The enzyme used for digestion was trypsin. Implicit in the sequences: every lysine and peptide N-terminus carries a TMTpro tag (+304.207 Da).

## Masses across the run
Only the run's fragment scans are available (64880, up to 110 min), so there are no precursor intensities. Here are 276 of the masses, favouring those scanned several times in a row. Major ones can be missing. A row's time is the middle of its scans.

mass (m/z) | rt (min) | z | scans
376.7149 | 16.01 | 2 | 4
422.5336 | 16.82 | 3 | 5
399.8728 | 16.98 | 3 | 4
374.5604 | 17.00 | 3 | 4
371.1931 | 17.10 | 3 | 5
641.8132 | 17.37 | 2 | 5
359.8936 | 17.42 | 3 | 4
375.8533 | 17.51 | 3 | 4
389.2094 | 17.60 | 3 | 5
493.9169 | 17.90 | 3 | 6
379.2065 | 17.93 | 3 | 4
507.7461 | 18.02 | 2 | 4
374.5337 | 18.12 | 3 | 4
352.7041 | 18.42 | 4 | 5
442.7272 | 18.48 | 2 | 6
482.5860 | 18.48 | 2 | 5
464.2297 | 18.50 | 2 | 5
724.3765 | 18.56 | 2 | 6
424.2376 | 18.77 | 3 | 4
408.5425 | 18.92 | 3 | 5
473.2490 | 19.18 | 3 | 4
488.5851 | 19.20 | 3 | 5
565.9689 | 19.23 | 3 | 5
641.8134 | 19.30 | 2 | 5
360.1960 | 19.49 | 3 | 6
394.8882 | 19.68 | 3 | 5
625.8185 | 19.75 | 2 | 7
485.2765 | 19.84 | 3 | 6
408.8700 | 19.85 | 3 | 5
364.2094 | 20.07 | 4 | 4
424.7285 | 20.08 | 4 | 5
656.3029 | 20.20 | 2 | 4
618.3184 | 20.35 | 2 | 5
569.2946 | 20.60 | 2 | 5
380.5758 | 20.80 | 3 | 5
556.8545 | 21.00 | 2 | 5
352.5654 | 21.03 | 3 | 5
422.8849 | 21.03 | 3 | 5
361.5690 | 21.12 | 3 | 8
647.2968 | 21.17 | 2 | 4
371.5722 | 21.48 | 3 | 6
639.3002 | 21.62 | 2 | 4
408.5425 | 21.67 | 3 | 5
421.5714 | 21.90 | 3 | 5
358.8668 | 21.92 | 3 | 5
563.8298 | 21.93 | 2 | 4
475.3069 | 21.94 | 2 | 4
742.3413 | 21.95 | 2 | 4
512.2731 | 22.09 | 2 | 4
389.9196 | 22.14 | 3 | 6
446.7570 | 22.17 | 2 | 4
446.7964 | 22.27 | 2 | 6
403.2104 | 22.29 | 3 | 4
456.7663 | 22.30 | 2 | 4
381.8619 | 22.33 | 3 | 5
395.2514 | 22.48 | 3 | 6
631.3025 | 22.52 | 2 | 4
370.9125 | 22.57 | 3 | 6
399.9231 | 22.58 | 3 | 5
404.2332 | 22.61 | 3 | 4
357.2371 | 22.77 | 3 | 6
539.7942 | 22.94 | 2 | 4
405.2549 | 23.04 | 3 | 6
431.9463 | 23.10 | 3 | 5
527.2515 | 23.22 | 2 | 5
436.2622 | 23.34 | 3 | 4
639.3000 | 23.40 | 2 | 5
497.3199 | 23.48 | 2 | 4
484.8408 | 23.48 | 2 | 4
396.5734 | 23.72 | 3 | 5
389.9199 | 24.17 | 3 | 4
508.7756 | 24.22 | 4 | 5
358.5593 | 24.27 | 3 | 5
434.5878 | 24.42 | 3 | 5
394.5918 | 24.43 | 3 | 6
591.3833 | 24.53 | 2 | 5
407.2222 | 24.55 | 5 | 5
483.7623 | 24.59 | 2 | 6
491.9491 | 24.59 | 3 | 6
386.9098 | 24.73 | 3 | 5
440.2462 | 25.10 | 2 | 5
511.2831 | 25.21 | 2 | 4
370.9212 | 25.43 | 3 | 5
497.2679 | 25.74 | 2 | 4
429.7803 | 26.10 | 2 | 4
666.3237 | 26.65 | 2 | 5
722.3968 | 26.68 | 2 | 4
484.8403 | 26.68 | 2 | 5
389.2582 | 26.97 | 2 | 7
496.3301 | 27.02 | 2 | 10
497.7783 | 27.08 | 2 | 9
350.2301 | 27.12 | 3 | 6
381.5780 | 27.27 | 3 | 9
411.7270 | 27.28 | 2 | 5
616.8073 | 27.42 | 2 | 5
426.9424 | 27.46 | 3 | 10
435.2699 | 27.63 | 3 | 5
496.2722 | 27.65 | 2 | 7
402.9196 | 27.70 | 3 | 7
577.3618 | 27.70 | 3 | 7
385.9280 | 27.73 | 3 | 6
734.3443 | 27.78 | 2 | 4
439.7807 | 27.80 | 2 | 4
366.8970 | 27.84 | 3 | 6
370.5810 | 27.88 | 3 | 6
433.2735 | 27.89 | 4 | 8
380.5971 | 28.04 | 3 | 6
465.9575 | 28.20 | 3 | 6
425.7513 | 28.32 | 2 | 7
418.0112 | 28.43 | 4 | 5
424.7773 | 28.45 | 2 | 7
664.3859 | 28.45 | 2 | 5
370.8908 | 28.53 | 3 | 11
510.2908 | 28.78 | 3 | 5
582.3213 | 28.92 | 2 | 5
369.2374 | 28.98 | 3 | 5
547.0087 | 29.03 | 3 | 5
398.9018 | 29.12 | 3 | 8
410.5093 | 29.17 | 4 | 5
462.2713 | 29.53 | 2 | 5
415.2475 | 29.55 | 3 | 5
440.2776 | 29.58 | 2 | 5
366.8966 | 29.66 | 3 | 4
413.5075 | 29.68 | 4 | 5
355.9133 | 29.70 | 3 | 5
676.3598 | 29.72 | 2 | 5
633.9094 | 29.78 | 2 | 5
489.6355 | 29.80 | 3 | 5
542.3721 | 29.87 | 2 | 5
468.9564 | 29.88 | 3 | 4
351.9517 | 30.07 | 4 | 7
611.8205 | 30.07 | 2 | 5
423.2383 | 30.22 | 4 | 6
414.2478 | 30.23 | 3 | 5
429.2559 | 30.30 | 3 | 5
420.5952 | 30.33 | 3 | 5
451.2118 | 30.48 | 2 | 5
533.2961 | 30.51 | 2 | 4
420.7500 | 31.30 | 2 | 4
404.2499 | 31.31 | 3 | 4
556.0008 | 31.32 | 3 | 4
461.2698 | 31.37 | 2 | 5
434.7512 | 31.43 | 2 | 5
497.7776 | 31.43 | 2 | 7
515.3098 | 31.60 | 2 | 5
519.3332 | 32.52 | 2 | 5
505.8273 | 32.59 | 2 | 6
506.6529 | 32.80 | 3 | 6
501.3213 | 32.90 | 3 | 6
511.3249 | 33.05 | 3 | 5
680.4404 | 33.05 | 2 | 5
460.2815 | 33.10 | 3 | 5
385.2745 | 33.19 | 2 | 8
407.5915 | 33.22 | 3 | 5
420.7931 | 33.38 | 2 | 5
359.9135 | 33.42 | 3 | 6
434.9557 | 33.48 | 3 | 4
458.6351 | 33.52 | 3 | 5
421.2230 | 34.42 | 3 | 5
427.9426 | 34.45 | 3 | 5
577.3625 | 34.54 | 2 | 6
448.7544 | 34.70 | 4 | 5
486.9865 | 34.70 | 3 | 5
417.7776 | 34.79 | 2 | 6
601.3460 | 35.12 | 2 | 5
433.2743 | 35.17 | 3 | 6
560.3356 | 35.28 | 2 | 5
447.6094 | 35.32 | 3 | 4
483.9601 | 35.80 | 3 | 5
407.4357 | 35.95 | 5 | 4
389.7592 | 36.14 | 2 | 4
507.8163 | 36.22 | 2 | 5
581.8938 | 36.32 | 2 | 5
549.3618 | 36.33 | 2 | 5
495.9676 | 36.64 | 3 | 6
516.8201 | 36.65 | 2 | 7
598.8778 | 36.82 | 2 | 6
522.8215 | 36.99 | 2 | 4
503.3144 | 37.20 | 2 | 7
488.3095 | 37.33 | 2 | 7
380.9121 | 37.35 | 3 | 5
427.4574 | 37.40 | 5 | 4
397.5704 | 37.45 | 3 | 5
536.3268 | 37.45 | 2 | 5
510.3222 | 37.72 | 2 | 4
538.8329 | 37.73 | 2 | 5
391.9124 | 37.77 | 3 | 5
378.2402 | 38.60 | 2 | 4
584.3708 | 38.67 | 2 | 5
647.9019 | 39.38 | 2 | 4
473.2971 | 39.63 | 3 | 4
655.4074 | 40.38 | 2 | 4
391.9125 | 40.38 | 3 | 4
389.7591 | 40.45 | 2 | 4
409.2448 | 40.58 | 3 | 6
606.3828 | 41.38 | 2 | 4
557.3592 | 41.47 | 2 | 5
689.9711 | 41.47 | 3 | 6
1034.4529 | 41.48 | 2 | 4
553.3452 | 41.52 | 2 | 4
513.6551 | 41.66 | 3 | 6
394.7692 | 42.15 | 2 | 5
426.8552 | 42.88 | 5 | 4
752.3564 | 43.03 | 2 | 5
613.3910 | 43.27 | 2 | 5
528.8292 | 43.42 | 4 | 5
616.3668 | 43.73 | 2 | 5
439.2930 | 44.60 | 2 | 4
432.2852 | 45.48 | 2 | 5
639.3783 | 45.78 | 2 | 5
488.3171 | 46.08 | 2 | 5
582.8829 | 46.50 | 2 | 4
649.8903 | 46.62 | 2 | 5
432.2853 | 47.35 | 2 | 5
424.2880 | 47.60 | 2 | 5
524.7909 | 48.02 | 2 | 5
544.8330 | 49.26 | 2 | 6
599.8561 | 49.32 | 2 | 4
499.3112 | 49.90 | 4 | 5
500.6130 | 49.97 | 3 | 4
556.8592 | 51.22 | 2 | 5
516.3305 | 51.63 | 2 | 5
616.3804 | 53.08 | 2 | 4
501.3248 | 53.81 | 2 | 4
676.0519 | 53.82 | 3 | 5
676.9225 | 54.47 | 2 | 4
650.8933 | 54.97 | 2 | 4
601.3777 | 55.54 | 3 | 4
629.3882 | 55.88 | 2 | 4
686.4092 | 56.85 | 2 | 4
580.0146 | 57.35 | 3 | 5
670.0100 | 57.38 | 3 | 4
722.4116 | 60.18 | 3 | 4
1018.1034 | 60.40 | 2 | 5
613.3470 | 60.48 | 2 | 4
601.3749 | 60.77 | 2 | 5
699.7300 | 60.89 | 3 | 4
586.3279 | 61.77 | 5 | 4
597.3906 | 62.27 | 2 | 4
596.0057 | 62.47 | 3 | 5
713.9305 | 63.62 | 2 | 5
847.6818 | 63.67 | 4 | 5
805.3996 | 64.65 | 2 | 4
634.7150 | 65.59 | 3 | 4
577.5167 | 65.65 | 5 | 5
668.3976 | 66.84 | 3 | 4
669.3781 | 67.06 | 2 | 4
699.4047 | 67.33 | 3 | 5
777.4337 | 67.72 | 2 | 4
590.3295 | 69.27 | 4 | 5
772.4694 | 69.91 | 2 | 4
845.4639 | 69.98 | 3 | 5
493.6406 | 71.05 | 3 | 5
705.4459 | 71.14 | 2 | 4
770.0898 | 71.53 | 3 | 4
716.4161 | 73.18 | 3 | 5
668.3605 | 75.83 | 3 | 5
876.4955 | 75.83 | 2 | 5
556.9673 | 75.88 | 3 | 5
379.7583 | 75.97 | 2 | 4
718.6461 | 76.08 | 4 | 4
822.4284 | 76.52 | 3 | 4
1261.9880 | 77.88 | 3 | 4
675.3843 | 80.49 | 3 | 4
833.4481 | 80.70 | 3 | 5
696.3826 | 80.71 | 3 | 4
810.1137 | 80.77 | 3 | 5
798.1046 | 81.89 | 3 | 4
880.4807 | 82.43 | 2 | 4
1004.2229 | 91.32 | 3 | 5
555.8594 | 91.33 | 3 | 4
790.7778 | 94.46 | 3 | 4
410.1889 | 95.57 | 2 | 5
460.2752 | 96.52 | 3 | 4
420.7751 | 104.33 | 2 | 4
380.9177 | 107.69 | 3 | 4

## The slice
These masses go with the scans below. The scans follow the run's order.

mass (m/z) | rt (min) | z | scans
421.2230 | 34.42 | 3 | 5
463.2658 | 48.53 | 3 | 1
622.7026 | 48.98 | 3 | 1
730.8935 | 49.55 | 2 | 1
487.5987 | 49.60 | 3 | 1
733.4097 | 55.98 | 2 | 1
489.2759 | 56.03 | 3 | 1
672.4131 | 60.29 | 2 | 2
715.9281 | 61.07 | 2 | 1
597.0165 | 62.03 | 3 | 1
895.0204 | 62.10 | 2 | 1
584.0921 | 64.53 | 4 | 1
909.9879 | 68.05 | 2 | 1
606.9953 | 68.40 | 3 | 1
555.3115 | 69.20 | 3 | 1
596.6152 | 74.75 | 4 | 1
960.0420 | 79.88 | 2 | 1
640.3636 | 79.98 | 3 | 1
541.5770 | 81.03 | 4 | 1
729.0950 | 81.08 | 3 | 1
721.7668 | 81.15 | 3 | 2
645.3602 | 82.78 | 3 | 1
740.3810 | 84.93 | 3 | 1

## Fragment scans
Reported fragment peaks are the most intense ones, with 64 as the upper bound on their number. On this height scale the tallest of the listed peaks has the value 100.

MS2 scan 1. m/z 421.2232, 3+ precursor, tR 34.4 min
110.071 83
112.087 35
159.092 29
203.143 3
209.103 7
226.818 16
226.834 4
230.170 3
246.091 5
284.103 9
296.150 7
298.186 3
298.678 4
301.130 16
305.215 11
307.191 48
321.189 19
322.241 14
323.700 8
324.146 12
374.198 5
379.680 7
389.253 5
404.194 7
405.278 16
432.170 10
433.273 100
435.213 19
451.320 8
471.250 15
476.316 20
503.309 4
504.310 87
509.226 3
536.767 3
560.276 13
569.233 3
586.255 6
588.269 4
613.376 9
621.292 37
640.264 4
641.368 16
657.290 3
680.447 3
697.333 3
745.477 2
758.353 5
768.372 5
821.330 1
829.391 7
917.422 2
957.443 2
Ions assigned: none
Peptide call: unidentified

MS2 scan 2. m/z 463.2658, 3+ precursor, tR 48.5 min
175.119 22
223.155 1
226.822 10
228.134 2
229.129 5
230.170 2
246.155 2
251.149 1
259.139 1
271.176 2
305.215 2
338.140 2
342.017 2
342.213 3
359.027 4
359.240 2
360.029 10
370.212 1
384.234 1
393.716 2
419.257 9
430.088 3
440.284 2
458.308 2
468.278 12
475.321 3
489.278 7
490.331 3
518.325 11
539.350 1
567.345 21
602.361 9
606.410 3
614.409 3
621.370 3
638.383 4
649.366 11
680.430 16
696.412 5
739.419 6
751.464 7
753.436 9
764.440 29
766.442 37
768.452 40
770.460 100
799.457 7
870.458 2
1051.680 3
Ions assigned: {"y1 +R": 175.119, "y4 +NVT": 489.278, "y5 +I": 602.361, "y6 +H": 739.419, "y6^2": 370.212, "y7 +M": 870.458, "b1 +N": 419.257, "b2 +V": 518.325, "b3 +M": 649.366, "b4^2 +H": 393.716, "y2-NH3": 259.139, "a2": 490.331, "a3": 621.370, "whole tag": 305.215}
Peptide call: NVMHINVTR (secure, 99%)

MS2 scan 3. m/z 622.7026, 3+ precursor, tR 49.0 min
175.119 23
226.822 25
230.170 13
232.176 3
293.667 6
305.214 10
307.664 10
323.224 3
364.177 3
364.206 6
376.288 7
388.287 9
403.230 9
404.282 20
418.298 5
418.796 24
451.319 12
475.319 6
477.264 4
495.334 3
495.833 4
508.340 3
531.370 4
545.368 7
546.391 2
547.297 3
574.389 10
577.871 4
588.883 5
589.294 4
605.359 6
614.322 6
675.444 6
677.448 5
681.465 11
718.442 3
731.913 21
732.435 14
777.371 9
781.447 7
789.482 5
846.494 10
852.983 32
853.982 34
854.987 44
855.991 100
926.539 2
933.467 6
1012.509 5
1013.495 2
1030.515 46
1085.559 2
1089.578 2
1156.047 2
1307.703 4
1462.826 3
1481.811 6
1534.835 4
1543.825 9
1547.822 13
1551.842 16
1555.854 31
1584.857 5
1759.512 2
Ions assigned: {"y1 +R": 175.119, "y3 +LD": 403.230, "y5 +GE": 589.294, "y7 +ST": 777.371, "y9 +GV": 933.467, "y10 +P": 1030.515, "y11 +K": 1462.826, "y11^2": 731.913, "b1 +V": 404.282, "b2^2 +K": 418.796, "b4^2 +PG": 495.833, "b5^2 +V": 545.368, "b6^2 +S": 588.883, "b9^2 +TGE": 732.435, "b11^2 +LD": 846.494, "y10-H2O": 1012.509, "y10-NH3": 1013.495, "a1": 376.288, "whole tag": 305.214}
Peptide call: VKPGVSTGELDR (secure, 99%)

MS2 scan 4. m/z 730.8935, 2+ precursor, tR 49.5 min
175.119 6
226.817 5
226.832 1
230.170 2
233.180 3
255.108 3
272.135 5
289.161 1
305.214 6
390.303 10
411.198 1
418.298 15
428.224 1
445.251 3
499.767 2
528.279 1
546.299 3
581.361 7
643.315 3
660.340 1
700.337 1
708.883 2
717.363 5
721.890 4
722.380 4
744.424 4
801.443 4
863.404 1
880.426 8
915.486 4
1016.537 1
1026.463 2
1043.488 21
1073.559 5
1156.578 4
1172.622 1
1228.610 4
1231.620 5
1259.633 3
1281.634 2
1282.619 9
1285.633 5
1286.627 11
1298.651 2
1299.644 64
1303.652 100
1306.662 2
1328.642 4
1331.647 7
Ions assigned: {"y1 +R": 175.119, "y2 +N": 289.161, "y4 +GV": 445.251, "y5 +T": 546.299, "y6 +N": 660.340, "y7 +G": 717.363, "y8 +Y": 880.426, "y9 +Y": 1043.488, "b1 +I": 418.298, "b2 +Y": 581.361, "b3 +Y": 744.424, "b4 +G": 801.443, "b5 +N": 915.486, "b6 +T": 1016.537, "b7 +G": 1073.559, "b8 +V": 1172.622, "y2-NH3": 272.135, "y4-NH3": 428.224, "y6-NH3": 643.315, "y7-NH3": 700.337, "y8-NH3": 863.404, "y9-NH3": 1026.463, "a1": 390.303, "parent-H2O^2": 721.890, "parent-NH3^2": 722.380, "whole tag": 305.214}
Peptide call: IYYGNTGVNR (secure, 99%)

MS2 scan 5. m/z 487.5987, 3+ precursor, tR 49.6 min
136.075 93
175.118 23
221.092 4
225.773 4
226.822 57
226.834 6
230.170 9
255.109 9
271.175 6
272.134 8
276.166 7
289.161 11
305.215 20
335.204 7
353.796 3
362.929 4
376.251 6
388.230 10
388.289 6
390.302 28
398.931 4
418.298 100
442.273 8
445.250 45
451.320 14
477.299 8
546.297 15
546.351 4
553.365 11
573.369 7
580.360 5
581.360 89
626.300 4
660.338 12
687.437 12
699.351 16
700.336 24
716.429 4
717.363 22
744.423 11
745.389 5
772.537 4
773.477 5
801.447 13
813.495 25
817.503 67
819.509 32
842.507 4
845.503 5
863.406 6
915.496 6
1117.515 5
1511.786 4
Same neutral mass as scan 4, in a different charge state and at about the same time. The peaks in common include scan 4's b3, b4, y1, y2, y4, y5, y6 and y7.
Ions assigned: {"y1 +R": 175.118, "y2 +N": 289.161, "y3 +V": 388.230, "y4 +G": 445.250, "y5 +T": 546.297, "y6 +N": 660.338, "y7 +G": 717.363, "b1 +I": 418.298, "b2 +Y": 581.360, "b3 +Y": 744.423, "b4 +G": 801.447, "y2-NH3": 272.134, "y7-H2O": 699.351, "y7-NH3": 700.336, "y8-NH3": 863.406, "a1": 390.302, "a2": 553.365, "a3": 716.429, "internal-YG": 221.092, "immonium Y": 136.075, "whole tag": 305.215}
Peptide call: IYYGNTGVNR (secure, 99%)

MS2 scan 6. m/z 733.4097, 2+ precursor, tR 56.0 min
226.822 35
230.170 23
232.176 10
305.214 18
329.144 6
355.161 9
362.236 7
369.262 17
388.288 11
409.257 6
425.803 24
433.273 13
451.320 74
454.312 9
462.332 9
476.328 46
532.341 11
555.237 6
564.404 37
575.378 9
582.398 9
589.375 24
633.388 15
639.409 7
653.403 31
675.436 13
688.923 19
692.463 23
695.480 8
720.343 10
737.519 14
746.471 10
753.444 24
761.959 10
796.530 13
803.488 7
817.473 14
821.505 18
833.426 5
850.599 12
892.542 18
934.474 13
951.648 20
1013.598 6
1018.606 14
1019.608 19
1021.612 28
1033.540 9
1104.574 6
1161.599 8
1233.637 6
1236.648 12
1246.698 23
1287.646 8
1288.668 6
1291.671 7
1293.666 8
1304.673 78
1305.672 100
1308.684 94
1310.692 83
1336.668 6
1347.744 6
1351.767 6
Ions assigned: {"y7": 720.343, "y8 +I": 833.426, "y9 +T": 934.474, "y10 +V": 1033.540, "y11 +A": 1104.574, "b1 +G": 362.236, "b2 +A": 433.273, "b3 +V": 532.341, "b4 +T": 633.388, "b5 +I": 746.471, "whole tag": 305.214}
Peptide call: GAVTIATNMAGR (probable, 90%)
Likely interfering peptide: KLTPEQAEQIK/3 at m/z 733.12, with y1 451.320, y2 564.404, y3 692.463, y4 821.505, b2 850.599, y5 892.542, b3 951.648, y8 1246.698, y9 1347.744

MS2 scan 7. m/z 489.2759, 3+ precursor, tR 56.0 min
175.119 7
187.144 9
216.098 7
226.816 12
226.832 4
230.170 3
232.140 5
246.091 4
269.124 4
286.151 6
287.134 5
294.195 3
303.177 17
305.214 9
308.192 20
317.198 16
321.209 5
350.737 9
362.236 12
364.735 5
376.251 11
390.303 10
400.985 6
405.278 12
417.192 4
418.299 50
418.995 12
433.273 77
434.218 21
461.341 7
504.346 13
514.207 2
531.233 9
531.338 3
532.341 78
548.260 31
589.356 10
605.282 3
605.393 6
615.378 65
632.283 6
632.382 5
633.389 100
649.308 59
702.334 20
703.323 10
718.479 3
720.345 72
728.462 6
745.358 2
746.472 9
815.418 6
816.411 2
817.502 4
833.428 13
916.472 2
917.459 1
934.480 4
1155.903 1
The same neutral mass as scan 6, at another charge and at about the same time. Shared peaks include that scan's b1, b2, b3, b4, b5, y7, y8 and y9.
Ions assigned: {"y1 +R": 175.119, "y2 +G": 232.140, "y3 +A": 303.177, "y4 +M": 434.218, "y5 +N": 548.260, "y6 +T": 649.308, "y7 +A": 720.345, "y8 +I": 833.428, "y9 +T": 934.480, "b1 +G": 362.236, "b2 +A": 433.273, "b3 +V": 532.341, "b4 +T": 633.389, "b5 +I": 746.472, "b6 +A": 817.502, "y3-NH3": 286.151, "y4-NH3": 417.192, "y5-NH3": 531.233, "y6-NH3": 632.283, "y7-H2O": 702.334, "y7-NH3": 703.323, "y8-H2O": 815.418, "y9-H2O": 916.472, "y9-NH3": 917.459, "b4-H2O": 615.378, "b5-H2O": 728.462, "a2": 405.278, "a3": 504.346, "a4": 605.393, "a5": 718.479, "internal-TN": 216.098, "internal-NM": 246.091, "internal-ATN-H2O": 269.124, "internal-ATN": 287.134, "whole tag": 305.214}
Peptide call: GAVTIATNMAGR (secure, 99%)

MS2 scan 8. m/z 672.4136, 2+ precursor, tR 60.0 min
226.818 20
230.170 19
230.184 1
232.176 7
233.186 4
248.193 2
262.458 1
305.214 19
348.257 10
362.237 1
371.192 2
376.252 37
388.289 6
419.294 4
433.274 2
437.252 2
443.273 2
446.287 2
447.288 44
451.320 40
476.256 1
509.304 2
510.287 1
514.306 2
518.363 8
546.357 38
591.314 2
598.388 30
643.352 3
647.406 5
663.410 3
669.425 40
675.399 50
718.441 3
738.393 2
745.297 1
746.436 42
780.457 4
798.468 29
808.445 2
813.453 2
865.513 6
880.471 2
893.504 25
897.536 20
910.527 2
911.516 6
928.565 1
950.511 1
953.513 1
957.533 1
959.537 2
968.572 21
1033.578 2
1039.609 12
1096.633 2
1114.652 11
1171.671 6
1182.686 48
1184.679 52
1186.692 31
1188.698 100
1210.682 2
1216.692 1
Ions assigned: {"y1 +K": 451.320, "y2 +F": 598.388, "y3 +A": 669.425, "y4 +E": 798.468, "y5 +V": 897.536, "y6 +A": 968.572, "b1 +A": 376.252, "b2 +A": 447.288, "b3 +V": 546.357, "b4 +E": 675.399, "b5 +A": 746.436, "b6 +F": 893.504, "y4-H2O": 780.457, "a1": 348.257, "a2": 419.294, "a3": 518.363, "a4": 647.406, "a5": 718.441, "a6": 865.513, "parent-H2O^2": 663.410, "internal-AVEA": 371.192, "whole tag": 305.214}
Peptide call: AAVEAFK (secure, 99%)

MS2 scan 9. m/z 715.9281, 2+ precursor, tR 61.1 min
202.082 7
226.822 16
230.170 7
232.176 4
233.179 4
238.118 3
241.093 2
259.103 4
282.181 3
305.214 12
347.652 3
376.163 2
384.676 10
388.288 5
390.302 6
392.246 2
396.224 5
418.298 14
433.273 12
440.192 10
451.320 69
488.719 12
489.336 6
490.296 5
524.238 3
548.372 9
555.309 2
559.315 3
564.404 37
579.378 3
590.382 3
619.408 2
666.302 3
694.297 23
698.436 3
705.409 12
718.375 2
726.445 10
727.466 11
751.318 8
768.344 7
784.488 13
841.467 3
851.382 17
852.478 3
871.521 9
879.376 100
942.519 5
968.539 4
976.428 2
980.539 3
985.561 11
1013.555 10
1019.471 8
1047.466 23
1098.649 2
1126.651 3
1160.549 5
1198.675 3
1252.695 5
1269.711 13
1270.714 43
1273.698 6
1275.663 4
Ions assigned: {"y1 +K": 451.320, "y2 +Q": 579.378, "y3 +F": 726.445, "y4 +D": 841.467, "y5 +T": 942.519, "y6 +A": 1013.555, "b1 +I": 418.298, "b2 +A": 489.336, "b3 +T": 590.382, "b4 +D": 705.409, "b5 +F": 852.478, "b6 +Q": 980.539, "a1": 390.302, "whole tag": 305.214}
Peptide call: IATDFQK (secure, 99%)

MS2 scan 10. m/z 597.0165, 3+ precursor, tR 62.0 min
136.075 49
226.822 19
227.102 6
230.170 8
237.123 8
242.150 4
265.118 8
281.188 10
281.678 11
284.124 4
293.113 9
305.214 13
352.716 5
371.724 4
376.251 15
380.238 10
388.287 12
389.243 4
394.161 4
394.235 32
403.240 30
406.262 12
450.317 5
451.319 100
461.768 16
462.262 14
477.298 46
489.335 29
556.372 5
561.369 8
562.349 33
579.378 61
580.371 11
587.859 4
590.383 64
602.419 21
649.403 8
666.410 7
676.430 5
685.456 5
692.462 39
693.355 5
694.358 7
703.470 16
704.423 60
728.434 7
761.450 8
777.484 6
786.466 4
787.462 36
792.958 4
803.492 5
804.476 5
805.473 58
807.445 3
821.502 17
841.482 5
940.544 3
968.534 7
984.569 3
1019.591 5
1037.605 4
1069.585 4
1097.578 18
Ions assigned: {"y1 +K": 451.319, "y2 +Q": 579.378, "y3 +L": 692.462, "y4 +E": 821.502, "y5 +Y": 984.569, "b1 +T": 406.262, "b2 +A": 477.298, "b3 +L": 590.383, "b4 +N": 704.423, "b5 +T": 805.473, "b6 +Y": 968.534, "b7 +E": 1097.578, "y2-H2O": 561.369, "y2-NH3": 562.349, "y2-NH3^2": 281.678, "y4-H2O": 803.492, "y4-NH3": 804.476, "b5-H2O": 787.462, "a4": 676.430, "a6": 940.544, "a7": 1069.585, "internal-TY-CO": 237.123, "internal-LQ": 242.150, "internal-TY": 265.118, "internal-YE": 293.113, "internal-TYE": 394.161, "immonium Y": 136.075, "whole tag": 305.214}
Peptide call: TALNTYELQK (secure, 99%)

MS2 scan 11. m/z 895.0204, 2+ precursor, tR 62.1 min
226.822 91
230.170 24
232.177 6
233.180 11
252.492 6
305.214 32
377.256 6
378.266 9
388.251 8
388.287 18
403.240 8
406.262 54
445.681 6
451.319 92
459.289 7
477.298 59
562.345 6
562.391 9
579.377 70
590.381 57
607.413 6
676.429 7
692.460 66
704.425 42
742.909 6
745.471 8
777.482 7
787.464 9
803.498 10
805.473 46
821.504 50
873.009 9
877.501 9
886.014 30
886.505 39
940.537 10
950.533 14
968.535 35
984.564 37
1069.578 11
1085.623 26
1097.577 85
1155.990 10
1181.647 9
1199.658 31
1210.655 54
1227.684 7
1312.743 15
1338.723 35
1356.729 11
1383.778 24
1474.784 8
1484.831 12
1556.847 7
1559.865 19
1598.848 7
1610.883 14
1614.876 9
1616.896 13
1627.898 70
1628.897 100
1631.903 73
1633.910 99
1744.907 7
The same neutral mass as scan 10, in a different charge state and at about the same time. Recurring here: that scan's b5, b6, b7, y1, y2, y3, y4 and y5.
Ions assigned: {"y1 +K": 451.319, "y2 +Q": 579.377, "y3 +L": 692.460, "y4 +E": 821.504, "y5 +Y": 984.564, "y6 +T": 1085.623, "y7 +N": 1199.658, "y8 +L": 1312.743, "y9 +A": 1383.778, "b1 +T": 406.262, "b2 +A": 477.298, "b3 +L": 590.381, "b4 +N": 704.425, "b5 +T": 805.473, "b6 +Y": 968.535, "b7 +E": 1097.577, "b8 +L": 1210.655, "b9 +Q": 1338.723, "y4-H2O": 803.498, "y7-H2O": 1181.647, "b2-H2O": 459.289, "b5-H2O": 787.464, "b6-H2O": 950.533, "a1": 378.266, "a3": 562.391, "a4": 676.429, "a5": 777.482, "a6": 940.537, "a7": 1069.578, "parent-H2O^2": 886.014, "parent-NH3^2": 886.505, "whole tag": 305.214}
Peptide call: TALNTYELQK (secure, 99%)

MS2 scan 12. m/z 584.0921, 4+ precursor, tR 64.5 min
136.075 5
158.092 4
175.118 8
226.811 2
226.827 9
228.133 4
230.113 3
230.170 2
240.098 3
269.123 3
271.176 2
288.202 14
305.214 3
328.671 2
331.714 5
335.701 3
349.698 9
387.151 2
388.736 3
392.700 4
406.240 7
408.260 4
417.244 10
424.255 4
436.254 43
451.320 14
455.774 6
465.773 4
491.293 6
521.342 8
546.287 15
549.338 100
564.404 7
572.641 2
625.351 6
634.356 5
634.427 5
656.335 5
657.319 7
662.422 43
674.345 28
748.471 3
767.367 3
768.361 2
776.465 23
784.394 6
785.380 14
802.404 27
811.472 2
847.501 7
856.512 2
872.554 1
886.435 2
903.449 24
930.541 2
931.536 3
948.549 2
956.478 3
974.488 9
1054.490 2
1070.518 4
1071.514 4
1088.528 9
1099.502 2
Ions assigned: {"y1 +K": 451.320, "y2 +I": 564.404, "y4 +YE": 856.512, "b4^2": 349.698, "b5 +I": 811.472, "b5^2": 406.240, "b6^2 +V": 455.774, "b7^2 +A": 491.293, "b10^2 +GQT": 634.356, "b10-H2O^2": 625.351, "immonium Y": 136.075, "whole tag": 305.214}
Peptide call: AQGHIVAGQTPLYEIK (probable, 90%)
Likely interfering peptide: MLINATQQEELR/3 at m/z 583.99, with y1 175.118, y2 288.202, y3 417.244, y4 546.287, b2 549.338, b3 662.422, y5 674.345, b4 776.465, y6 802.404, b5 847.501, y7 903.449, b6 948.549, y8 974.488, y9 1088.528

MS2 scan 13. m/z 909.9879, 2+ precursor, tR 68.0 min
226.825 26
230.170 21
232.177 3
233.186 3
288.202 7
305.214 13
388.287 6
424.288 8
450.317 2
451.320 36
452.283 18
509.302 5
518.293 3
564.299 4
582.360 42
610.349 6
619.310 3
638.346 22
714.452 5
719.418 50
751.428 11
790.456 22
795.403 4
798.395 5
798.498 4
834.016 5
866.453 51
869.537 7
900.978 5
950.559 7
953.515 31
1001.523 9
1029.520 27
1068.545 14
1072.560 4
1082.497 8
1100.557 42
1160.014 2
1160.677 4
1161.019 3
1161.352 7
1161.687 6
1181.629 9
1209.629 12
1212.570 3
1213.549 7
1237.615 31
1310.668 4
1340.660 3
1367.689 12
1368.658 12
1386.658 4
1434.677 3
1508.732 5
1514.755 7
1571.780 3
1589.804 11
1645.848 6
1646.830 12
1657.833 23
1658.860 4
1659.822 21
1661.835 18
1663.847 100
Ions assigned: {"y1 +K": 451.320, "y2 +M": 582.360, "y3 +H": 719.418, "y4 +A": 790.456, "y5 +Y": 953.515, "y6 +D": 1068.545, "y7 +L": 1181.629, "y8 +E": 1310.668, "y9 +G": 1367.689, "b1 +F": 452.283, "b2 +G": 509.302, "b3 +E": 638.346, "b4 +L": 751.428, "b5 +D": 866.453, "b6 +Y": 1029.520, "b7 +A": 1100.557, "b8 +H": 1237.615, "b8^2": 619.310, "b9 +M": 1368.658, "a1": 424.288, "a3": 610.349, "a6": 1001.523, "a7": 1072.560, "a8": 1209.629, "a9": 1340.660, "parent-H2O^2": 900.978, "whole tag": 305.214}
Peptide call: FGELDYAHMK (secure, 99%)

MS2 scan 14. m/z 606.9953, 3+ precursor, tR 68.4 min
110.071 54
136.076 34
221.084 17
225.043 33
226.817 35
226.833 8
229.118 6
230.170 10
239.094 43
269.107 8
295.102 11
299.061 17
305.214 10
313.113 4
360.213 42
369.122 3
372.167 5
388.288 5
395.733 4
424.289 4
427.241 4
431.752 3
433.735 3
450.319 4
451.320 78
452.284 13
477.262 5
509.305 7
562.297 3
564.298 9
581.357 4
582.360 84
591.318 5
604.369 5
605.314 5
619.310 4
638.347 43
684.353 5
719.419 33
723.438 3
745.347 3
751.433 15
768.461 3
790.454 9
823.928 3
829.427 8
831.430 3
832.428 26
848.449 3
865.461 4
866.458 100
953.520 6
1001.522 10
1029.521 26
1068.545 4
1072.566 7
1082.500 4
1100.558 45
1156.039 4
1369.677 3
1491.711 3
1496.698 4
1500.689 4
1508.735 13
The same neutral mass as scan 13, in a different charge state and at about the same time. Shared peaks include that scan's b7, b8^2, y1, y2, y3, y4, y5 and y6.
Ions assigned: {"y1 +K": 451.320, "y2 +M": 582.360, "y3 +H": 719.419, "y3^2": 360.213, "y4 +A": 790.454, "y4^2": 395.733, "y5 +Y": 953.520, "y5^2": 477.262, "y6 +D": 1068.545, "y7^2 +L": 591.318, "y9^2 +GE": 684.353, "b1 +F": 452.284, "b2 +G": 509.305, "b3 +E": 638.347, "b4 +L": 751.433, "b5 +D": 866.458, "b6 +Y": 1029.521, "b7 +A": 1100.558, "b8^2 +H": 619.310, "b5-H2O": 848.449, "a1": 424.289, "a4": 723.438, "a6": 1001.522, "a7": 1072.566, "internal-LD": 229.118, "internal-HM": 269.107, "internal-YAH": 372.167, "immonium H": 110.071, "immonium Y": 136.076, "whole tag": 305.214}
Peptide call: FGELDYAHMK (secure, 99%)

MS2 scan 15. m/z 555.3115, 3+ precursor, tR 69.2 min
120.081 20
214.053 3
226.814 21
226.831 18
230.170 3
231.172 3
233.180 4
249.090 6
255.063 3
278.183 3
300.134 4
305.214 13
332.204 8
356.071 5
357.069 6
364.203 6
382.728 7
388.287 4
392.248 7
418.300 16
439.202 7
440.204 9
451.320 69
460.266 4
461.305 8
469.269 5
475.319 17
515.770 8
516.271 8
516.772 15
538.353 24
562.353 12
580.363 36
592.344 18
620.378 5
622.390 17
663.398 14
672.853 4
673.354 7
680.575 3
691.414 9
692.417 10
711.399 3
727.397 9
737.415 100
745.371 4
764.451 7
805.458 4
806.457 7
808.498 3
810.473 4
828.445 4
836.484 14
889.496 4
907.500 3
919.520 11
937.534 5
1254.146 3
Ions assigned: {"y1 +K": 451.320, "y2 +E": 580.363, "y3 +M[Oxidation]": 727.397, "y3^2": 364.203, "y4 +T": 828.445, "b1 +L": 418.300, "b2 +G": 475.319, "b3 +F": 622.390, "b4 +D": 737.415, "b5 +V": 836.484, "b6 +T": 937.534, "y2-H2O": 562.353, "y3-CH4SO": 663.398, "y3-CH4SO^2": 332.204, "y4-CH4SO": 764.451, "b6-H2O": 919.520, "internal-TM[Oxidation]": 249.090, "immonium F": 120.081, "whole tag": 305.214}
Peptide call: LGFDVTM[Oxidation]EK (secure, 99%)

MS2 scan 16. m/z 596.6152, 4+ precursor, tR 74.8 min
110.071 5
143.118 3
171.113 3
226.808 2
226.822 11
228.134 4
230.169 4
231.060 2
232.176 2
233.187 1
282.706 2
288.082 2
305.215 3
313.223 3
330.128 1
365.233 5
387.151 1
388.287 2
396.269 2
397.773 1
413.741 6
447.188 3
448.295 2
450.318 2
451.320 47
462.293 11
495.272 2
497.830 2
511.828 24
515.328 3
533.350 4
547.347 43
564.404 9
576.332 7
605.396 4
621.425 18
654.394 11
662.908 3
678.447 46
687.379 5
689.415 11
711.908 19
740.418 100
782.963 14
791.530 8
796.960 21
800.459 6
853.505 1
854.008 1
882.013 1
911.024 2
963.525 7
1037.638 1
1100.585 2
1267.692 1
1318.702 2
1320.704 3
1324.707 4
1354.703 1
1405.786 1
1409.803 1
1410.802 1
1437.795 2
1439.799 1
Ions assigned: {"y1 +K": 451.320, "y2 +L": 564.404, "y2^2": 282.706, "y3 +G": 621.425, "y4 +G": 678.447, "y5 +L": 791.530, "y5^2": 396.269, "b2^2 +GK": 397.773, "b3^2 +E": 462.293, "b4^2 +V": 511.828, "b5^2 +A": 547.347, "b7^2 +VD": 654.394, "b8^2 +D": 711.908, "b9^2 +G": 740.418, "b10^2 +I": 796.960, "b11^2 +L": 853.505, "b12^2 +G": 882.013, "b8-NH3": 1405.786, "internal-VA-CO": 143.118, "internal-VA": 171.113, "internal-LGG": 228.134, "internal-DD": 231.060, "internal-DDG": 288.082, "internal-VDD": 330.128, "internal-VDDG": 387.151, "whole tag": 305.215, "b11^2 isotope": 854.008}
Peptide call: GKEVAVDDGILGGLK (secure, 99%)
Likely interfering peptide: AEAIHYIGDLVQR/3 at m/z 597.00, with y4 515.328, b3 576.332, y6 687.379, b4 689.415, y7 800.459, y8 963.525, y9 1100.585

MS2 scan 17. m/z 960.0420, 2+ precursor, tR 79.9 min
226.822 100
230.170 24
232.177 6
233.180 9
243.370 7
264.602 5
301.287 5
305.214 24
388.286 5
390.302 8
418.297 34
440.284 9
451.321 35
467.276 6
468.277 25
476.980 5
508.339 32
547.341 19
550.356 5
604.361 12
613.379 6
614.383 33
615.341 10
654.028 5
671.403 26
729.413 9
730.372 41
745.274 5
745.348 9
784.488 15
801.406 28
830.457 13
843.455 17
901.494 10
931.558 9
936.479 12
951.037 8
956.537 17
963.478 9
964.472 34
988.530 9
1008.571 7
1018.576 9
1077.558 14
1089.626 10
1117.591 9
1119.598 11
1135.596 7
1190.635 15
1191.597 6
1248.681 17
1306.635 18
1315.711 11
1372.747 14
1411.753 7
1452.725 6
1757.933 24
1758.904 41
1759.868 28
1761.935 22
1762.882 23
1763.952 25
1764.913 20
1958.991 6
Ions assigned: {"y1 +K": 451.321, "y2 +G": 508.339, "y3 +Y": 671.403, "y4 +L": 784.488, "y5 +F": 931.558, "y7 +AS": 1089.626, "y9 +PE": 1315.711, "y10 +G": 1372.747, "b1 +L": 418.297, "b2 +E": 547.341, "b3 +G": 604.361, "b5 +PE": 830.457, "b6 +A": 901.494, "b7 +S": 988.530, "b8 +F": 1135.596, "b9 +L": 1248.681, "b10 +Y": 1411.753, "b8-H2O": 1117.591, "a1": 390.302, "parent-H2O^2": 951.037, "whole tag": 305.214}
Peptide call: LEGPEASFLYGK (secure, 99%)
Likely interfering peptide: YFDAYLNDYK/2 at m/z 960.51, with y2 614.383, b2 615.341, y3 729.413, b3 730.372, b4 801.406, y4 843.455, y5 956.537, b5 964.472, b6 1077.558, y6 1119.598, y7 1190.635, b7 1191.597, b8 1306.635, y9 1452.725

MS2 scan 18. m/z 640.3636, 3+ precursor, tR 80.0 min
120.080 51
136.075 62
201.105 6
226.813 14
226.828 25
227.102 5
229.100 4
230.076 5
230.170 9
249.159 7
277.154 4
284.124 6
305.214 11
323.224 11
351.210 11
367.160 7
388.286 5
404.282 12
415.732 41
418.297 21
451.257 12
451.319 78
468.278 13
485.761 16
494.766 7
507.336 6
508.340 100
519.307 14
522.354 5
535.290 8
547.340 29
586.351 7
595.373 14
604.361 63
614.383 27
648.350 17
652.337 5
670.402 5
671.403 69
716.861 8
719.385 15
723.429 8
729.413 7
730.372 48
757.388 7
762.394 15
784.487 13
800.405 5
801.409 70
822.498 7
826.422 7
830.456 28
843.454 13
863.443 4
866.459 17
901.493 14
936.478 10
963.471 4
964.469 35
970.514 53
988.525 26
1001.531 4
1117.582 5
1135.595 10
Same neutral mass as scan 17, at another charge and at about the same time. Recurring here: scan 17's b5, b6, b7, b8, y1, y2, y3 and y4.
Ions assigned: {"y1 +K": 451.319, "y2 +G": 508.340, "y3 +Y": 671.403, "y4 +L": 784.487, "b1 +L": 418.297, "b2 +E": 547.340, "b3 +G": 604.361, "b5 +PE": 830.456, "b6 +A": 901.493, "b7 +S": 988.525, "b8 +F": 1135.595, "b3-H2O": 586.351, "b7-H2O": 970.514, "b8-H2O": 1117.582, "internal-PE": 227.102, "internal-LY-CO": 249.159, "internal-LY": 277.154, "internal-EGP": 284.124, "immonium F": 120.080, "immonium Y": 136.075, "whole tag": 305.214}
Peptide call: LEGPEASFLYGK (secure, 99%)

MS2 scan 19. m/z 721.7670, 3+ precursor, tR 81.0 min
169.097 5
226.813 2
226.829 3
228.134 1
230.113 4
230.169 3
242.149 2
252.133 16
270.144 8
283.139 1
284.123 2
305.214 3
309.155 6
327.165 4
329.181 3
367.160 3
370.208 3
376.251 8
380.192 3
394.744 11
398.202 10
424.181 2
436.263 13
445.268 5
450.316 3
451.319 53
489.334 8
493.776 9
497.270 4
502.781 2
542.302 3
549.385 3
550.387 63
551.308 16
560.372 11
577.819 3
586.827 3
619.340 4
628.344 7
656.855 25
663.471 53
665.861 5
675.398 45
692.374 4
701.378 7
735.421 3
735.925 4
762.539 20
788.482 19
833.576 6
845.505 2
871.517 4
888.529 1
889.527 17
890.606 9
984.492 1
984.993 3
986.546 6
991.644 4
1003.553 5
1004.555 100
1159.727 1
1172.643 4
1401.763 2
Ions assigned: {"y1 +K": 451.319, "y2 +V": 550.387, "y3 +I": 663.471, "y4 +V": 762.539, "y5 +A": 833.576, "y7 +TG": 991.644, "y9 +PA": 1159.727, "b1 +A": 376.251, "b2 +L": 489.334, "b3 +A": 560.372, "b4 +D": 675.398, "b5 +I": 788.482, "b6 +T": 889.527, "b7 +D": 1004.555, "b9 +PA": 1172.643, "b12 +TGA": 1401.763, "b6-H2O": 871.517, "b7-H2O": 986.546, "internal-PA": 169.097, "internal-GAV": 228.134, "internal-ATG": 230.113, "internal-PAT-H2O": 252.133, "internal-PAT": 270.144, "internal-DPA": 284.123, "internal-PATG": 327.165, "internal-TGAV": 329.181, "internal-PATGA": 398.202, "internal-PATGAV": 497.270, "whole tag": 305.214}
Peptide call: ALADITDPATGAVIVK (secure, 99%)

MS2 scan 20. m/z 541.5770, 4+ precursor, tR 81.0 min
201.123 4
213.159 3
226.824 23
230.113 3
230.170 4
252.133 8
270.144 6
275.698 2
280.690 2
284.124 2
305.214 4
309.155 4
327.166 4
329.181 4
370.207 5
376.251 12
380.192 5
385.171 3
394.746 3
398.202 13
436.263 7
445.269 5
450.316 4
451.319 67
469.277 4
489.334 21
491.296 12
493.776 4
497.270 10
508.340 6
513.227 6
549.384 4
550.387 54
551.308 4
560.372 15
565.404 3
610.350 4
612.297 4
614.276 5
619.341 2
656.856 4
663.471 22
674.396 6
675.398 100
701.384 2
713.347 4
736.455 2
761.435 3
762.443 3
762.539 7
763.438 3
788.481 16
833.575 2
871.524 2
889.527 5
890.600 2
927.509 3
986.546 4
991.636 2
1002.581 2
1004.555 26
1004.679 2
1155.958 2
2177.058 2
Same neutral mass as scan 19, in a different charge state and at about the same time. Recurring here: scan 19's b6, b7, y1, y2, y3, y4, y5 and y7.
Ions assigned: {"y1 +K": 451.319, "y2 +V": 550.387, "y2^2": 275.698, "y3 +I": 663.471, "y4 +V": 762.539, "y5 +A": 833.575, "y6 +G": 890.600, "y7 +T": 991.636, "b1 +A": 376.251, "b2 +L": 489.334, "b3 +A": 560.372, "b4 +D": 675.398, "b5 +I": 788.481, "b6 +T": 889.527, "b7 +D": 1004.555, "b6-H2O": 871.524, "b7-H2O": 986.546, "internal-VI": 213.159, "internal-ATG": 230.113, "internal-PAT-H2O": 252.133, "internal-PAT": 270.144, "internal-DPA": 284.124, "internal-PATG": 327.166, "internal-TGAV": 329.181, "internal-TDPA": 385.171, "internal-PATGA": 398.202, "internal-PATGAV": 497.270, "whole tag": 305.214}
Peptide call: ALADITDPATGAVIVK (secure, 99%)

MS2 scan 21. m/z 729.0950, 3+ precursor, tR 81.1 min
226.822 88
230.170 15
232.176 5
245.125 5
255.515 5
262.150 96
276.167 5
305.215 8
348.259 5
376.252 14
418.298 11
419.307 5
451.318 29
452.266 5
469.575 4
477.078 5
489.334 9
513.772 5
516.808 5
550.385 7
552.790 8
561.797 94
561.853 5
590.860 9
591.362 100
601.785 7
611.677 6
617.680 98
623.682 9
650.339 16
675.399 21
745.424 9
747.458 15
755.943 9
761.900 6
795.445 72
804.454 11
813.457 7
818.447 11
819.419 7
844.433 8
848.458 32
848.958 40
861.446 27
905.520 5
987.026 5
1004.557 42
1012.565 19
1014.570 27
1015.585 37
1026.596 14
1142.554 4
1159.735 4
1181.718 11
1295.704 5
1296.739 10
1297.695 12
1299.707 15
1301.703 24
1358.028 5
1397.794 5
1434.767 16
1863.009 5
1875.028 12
Ions assigned: none
Peptide call: unknown

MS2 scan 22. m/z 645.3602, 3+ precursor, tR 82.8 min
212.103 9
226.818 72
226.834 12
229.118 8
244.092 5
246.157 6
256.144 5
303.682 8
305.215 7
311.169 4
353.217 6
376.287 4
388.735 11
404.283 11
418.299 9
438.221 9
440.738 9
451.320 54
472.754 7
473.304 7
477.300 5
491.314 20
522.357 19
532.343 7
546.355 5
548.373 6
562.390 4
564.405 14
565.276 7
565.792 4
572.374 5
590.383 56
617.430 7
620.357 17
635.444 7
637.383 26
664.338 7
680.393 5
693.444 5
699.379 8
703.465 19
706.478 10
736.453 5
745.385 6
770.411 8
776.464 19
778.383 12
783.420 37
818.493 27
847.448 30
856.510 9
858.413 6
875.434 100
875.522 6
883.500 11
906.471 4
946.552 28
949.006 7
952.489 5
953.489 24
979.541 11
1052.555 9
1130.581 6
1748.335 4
Ions assigned: {"y4": 565.276, "y5 +V": 664.338, "y6 +N": 778.383, "y7 +P": 875.434, "y7^2": 438.221, "b1 +V": 404.283, "b2 +S": 491.314, "b3 +V": 590.383, "b4 +L": 703.465, "b5 +D": 818.493, "b6 +Q": 946.552, "y7-NH3": 858.413, "b2-H2O": 473.304, "b3-H2O": 572.374, "a1": 376.287, "a3": 562.390, "internal-PNV": 311.169, "whole tag": 305.215}
Peptide call: VSVLDQIPNVNFER (secure, 99%)
Likely interfering peptide: SLDYPVVYELK/3 at m/z 645.38, with y1 451.320, y2 564.405, b3 620.357, y3 693.444, b4 783.420, y4 856.510, b6 979.541

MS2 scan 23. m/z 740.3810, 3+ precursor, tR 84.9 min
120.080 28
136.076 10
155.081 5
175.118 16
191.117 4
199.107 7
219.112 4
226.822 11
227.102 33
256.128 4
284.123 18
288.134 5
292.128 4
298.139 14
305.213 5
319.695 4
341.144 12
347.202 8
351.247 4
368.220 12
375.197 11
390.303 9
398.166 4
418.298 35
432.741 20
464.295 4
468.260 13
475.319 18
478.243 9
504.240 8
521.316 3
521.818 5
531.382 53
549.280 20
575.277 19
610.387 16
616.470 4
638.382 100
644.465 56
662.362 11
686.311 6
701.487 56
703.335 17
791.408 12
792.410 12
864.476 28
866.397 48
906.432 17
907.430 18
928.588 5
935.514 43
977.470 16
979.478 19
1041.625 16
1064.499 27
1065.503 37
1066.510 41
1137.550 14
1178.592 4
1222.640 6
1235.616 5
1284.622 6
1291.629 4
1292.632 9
Ions assigned: {"y1 +R": 175.118, "y3 +AE": 375.197, "y4 +E": 504.240, "y5 +A": 575.277, "y6 +Q": 703.335, "y7 +Y": 866.397, "y8 +L": 979.478, "y9 +S": 1066.510, "y10 +A": 1137.550, "y11 +F": 1284.622, "b1 +I": 418.298, "b2 +G": 475.319, "b3 +Y": 638.382, "b5 +PE": 864.476, "b6 +A": 935.514, "y6-NH3": 686.311, "b9-H2O": 1222.640, "a1": 390.303, "a3": 610.387, "internal-AF-CO": 191.117, "internal-PE-CO": 199.107, "internal-AF": 219.112, "internal-PE": 227.102, "internal-YQ": 292.128, "internal-PEA": 298.139, "immonium F": 120.080, "immonium Y": 136.076, "whole tag": 305.213}
Peptide call: IGYPEAFASLYQAEAER (secure, 99%)
Likely interfering peptide: LLIGPEGGLSADEIAMTAR/3 at m/z 740.07, with y3 347.202, y4 478.243, b2 531.382, y5 549.280, b3 644.465, y6 662.362, b4 701.487, y7 791.408, y8 906.432, y9 977.470, b8 1041.625, y10 1064.499, y13 1291.629

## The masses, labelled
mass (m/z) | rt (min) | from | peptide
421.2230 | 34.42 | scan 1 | no label
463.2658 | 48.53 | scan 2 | NVMHINVTR
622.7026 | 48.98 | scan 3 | VKPGVSTGELDR
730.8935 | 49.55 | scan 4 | IYYGNTGVNR
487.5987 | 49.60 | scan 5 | IYYGNTGVNR
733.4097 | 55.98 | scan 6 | GAVTIATNMAGR
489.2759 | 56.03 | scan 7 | GAVTIATNMAGR
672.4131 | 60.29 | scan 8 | AAVEAFK
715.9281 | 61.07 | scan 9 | IATDFQK
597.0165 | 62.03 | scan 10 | TALNTYELQK
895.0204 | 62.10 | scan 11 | TALNTYELQK
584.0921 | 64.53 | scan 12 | AQGHIVAGQTPLYEIK
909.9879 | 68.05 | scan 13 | FGELDYAHMK
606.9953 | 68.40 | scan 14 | FGELDYAHMK
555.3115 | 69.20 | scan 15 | LGFDVTM[Oxidation]EK
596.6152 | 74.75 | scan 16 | GKEVAVDDGILGGLK
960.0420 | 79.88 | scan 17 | LEGPEASFLYGK
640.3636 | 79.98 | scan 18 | LEGPEASFLYGK
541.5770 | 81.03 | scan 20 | ALADITDPATGAVIVK
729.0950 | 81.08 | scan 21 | no label
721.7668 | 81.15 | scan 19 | ALADITDPATGAVIVK
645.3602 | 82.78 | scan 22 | VSVLDQIPNVNFER
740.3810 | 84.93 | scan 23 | IGYPEAFASLYQAEAER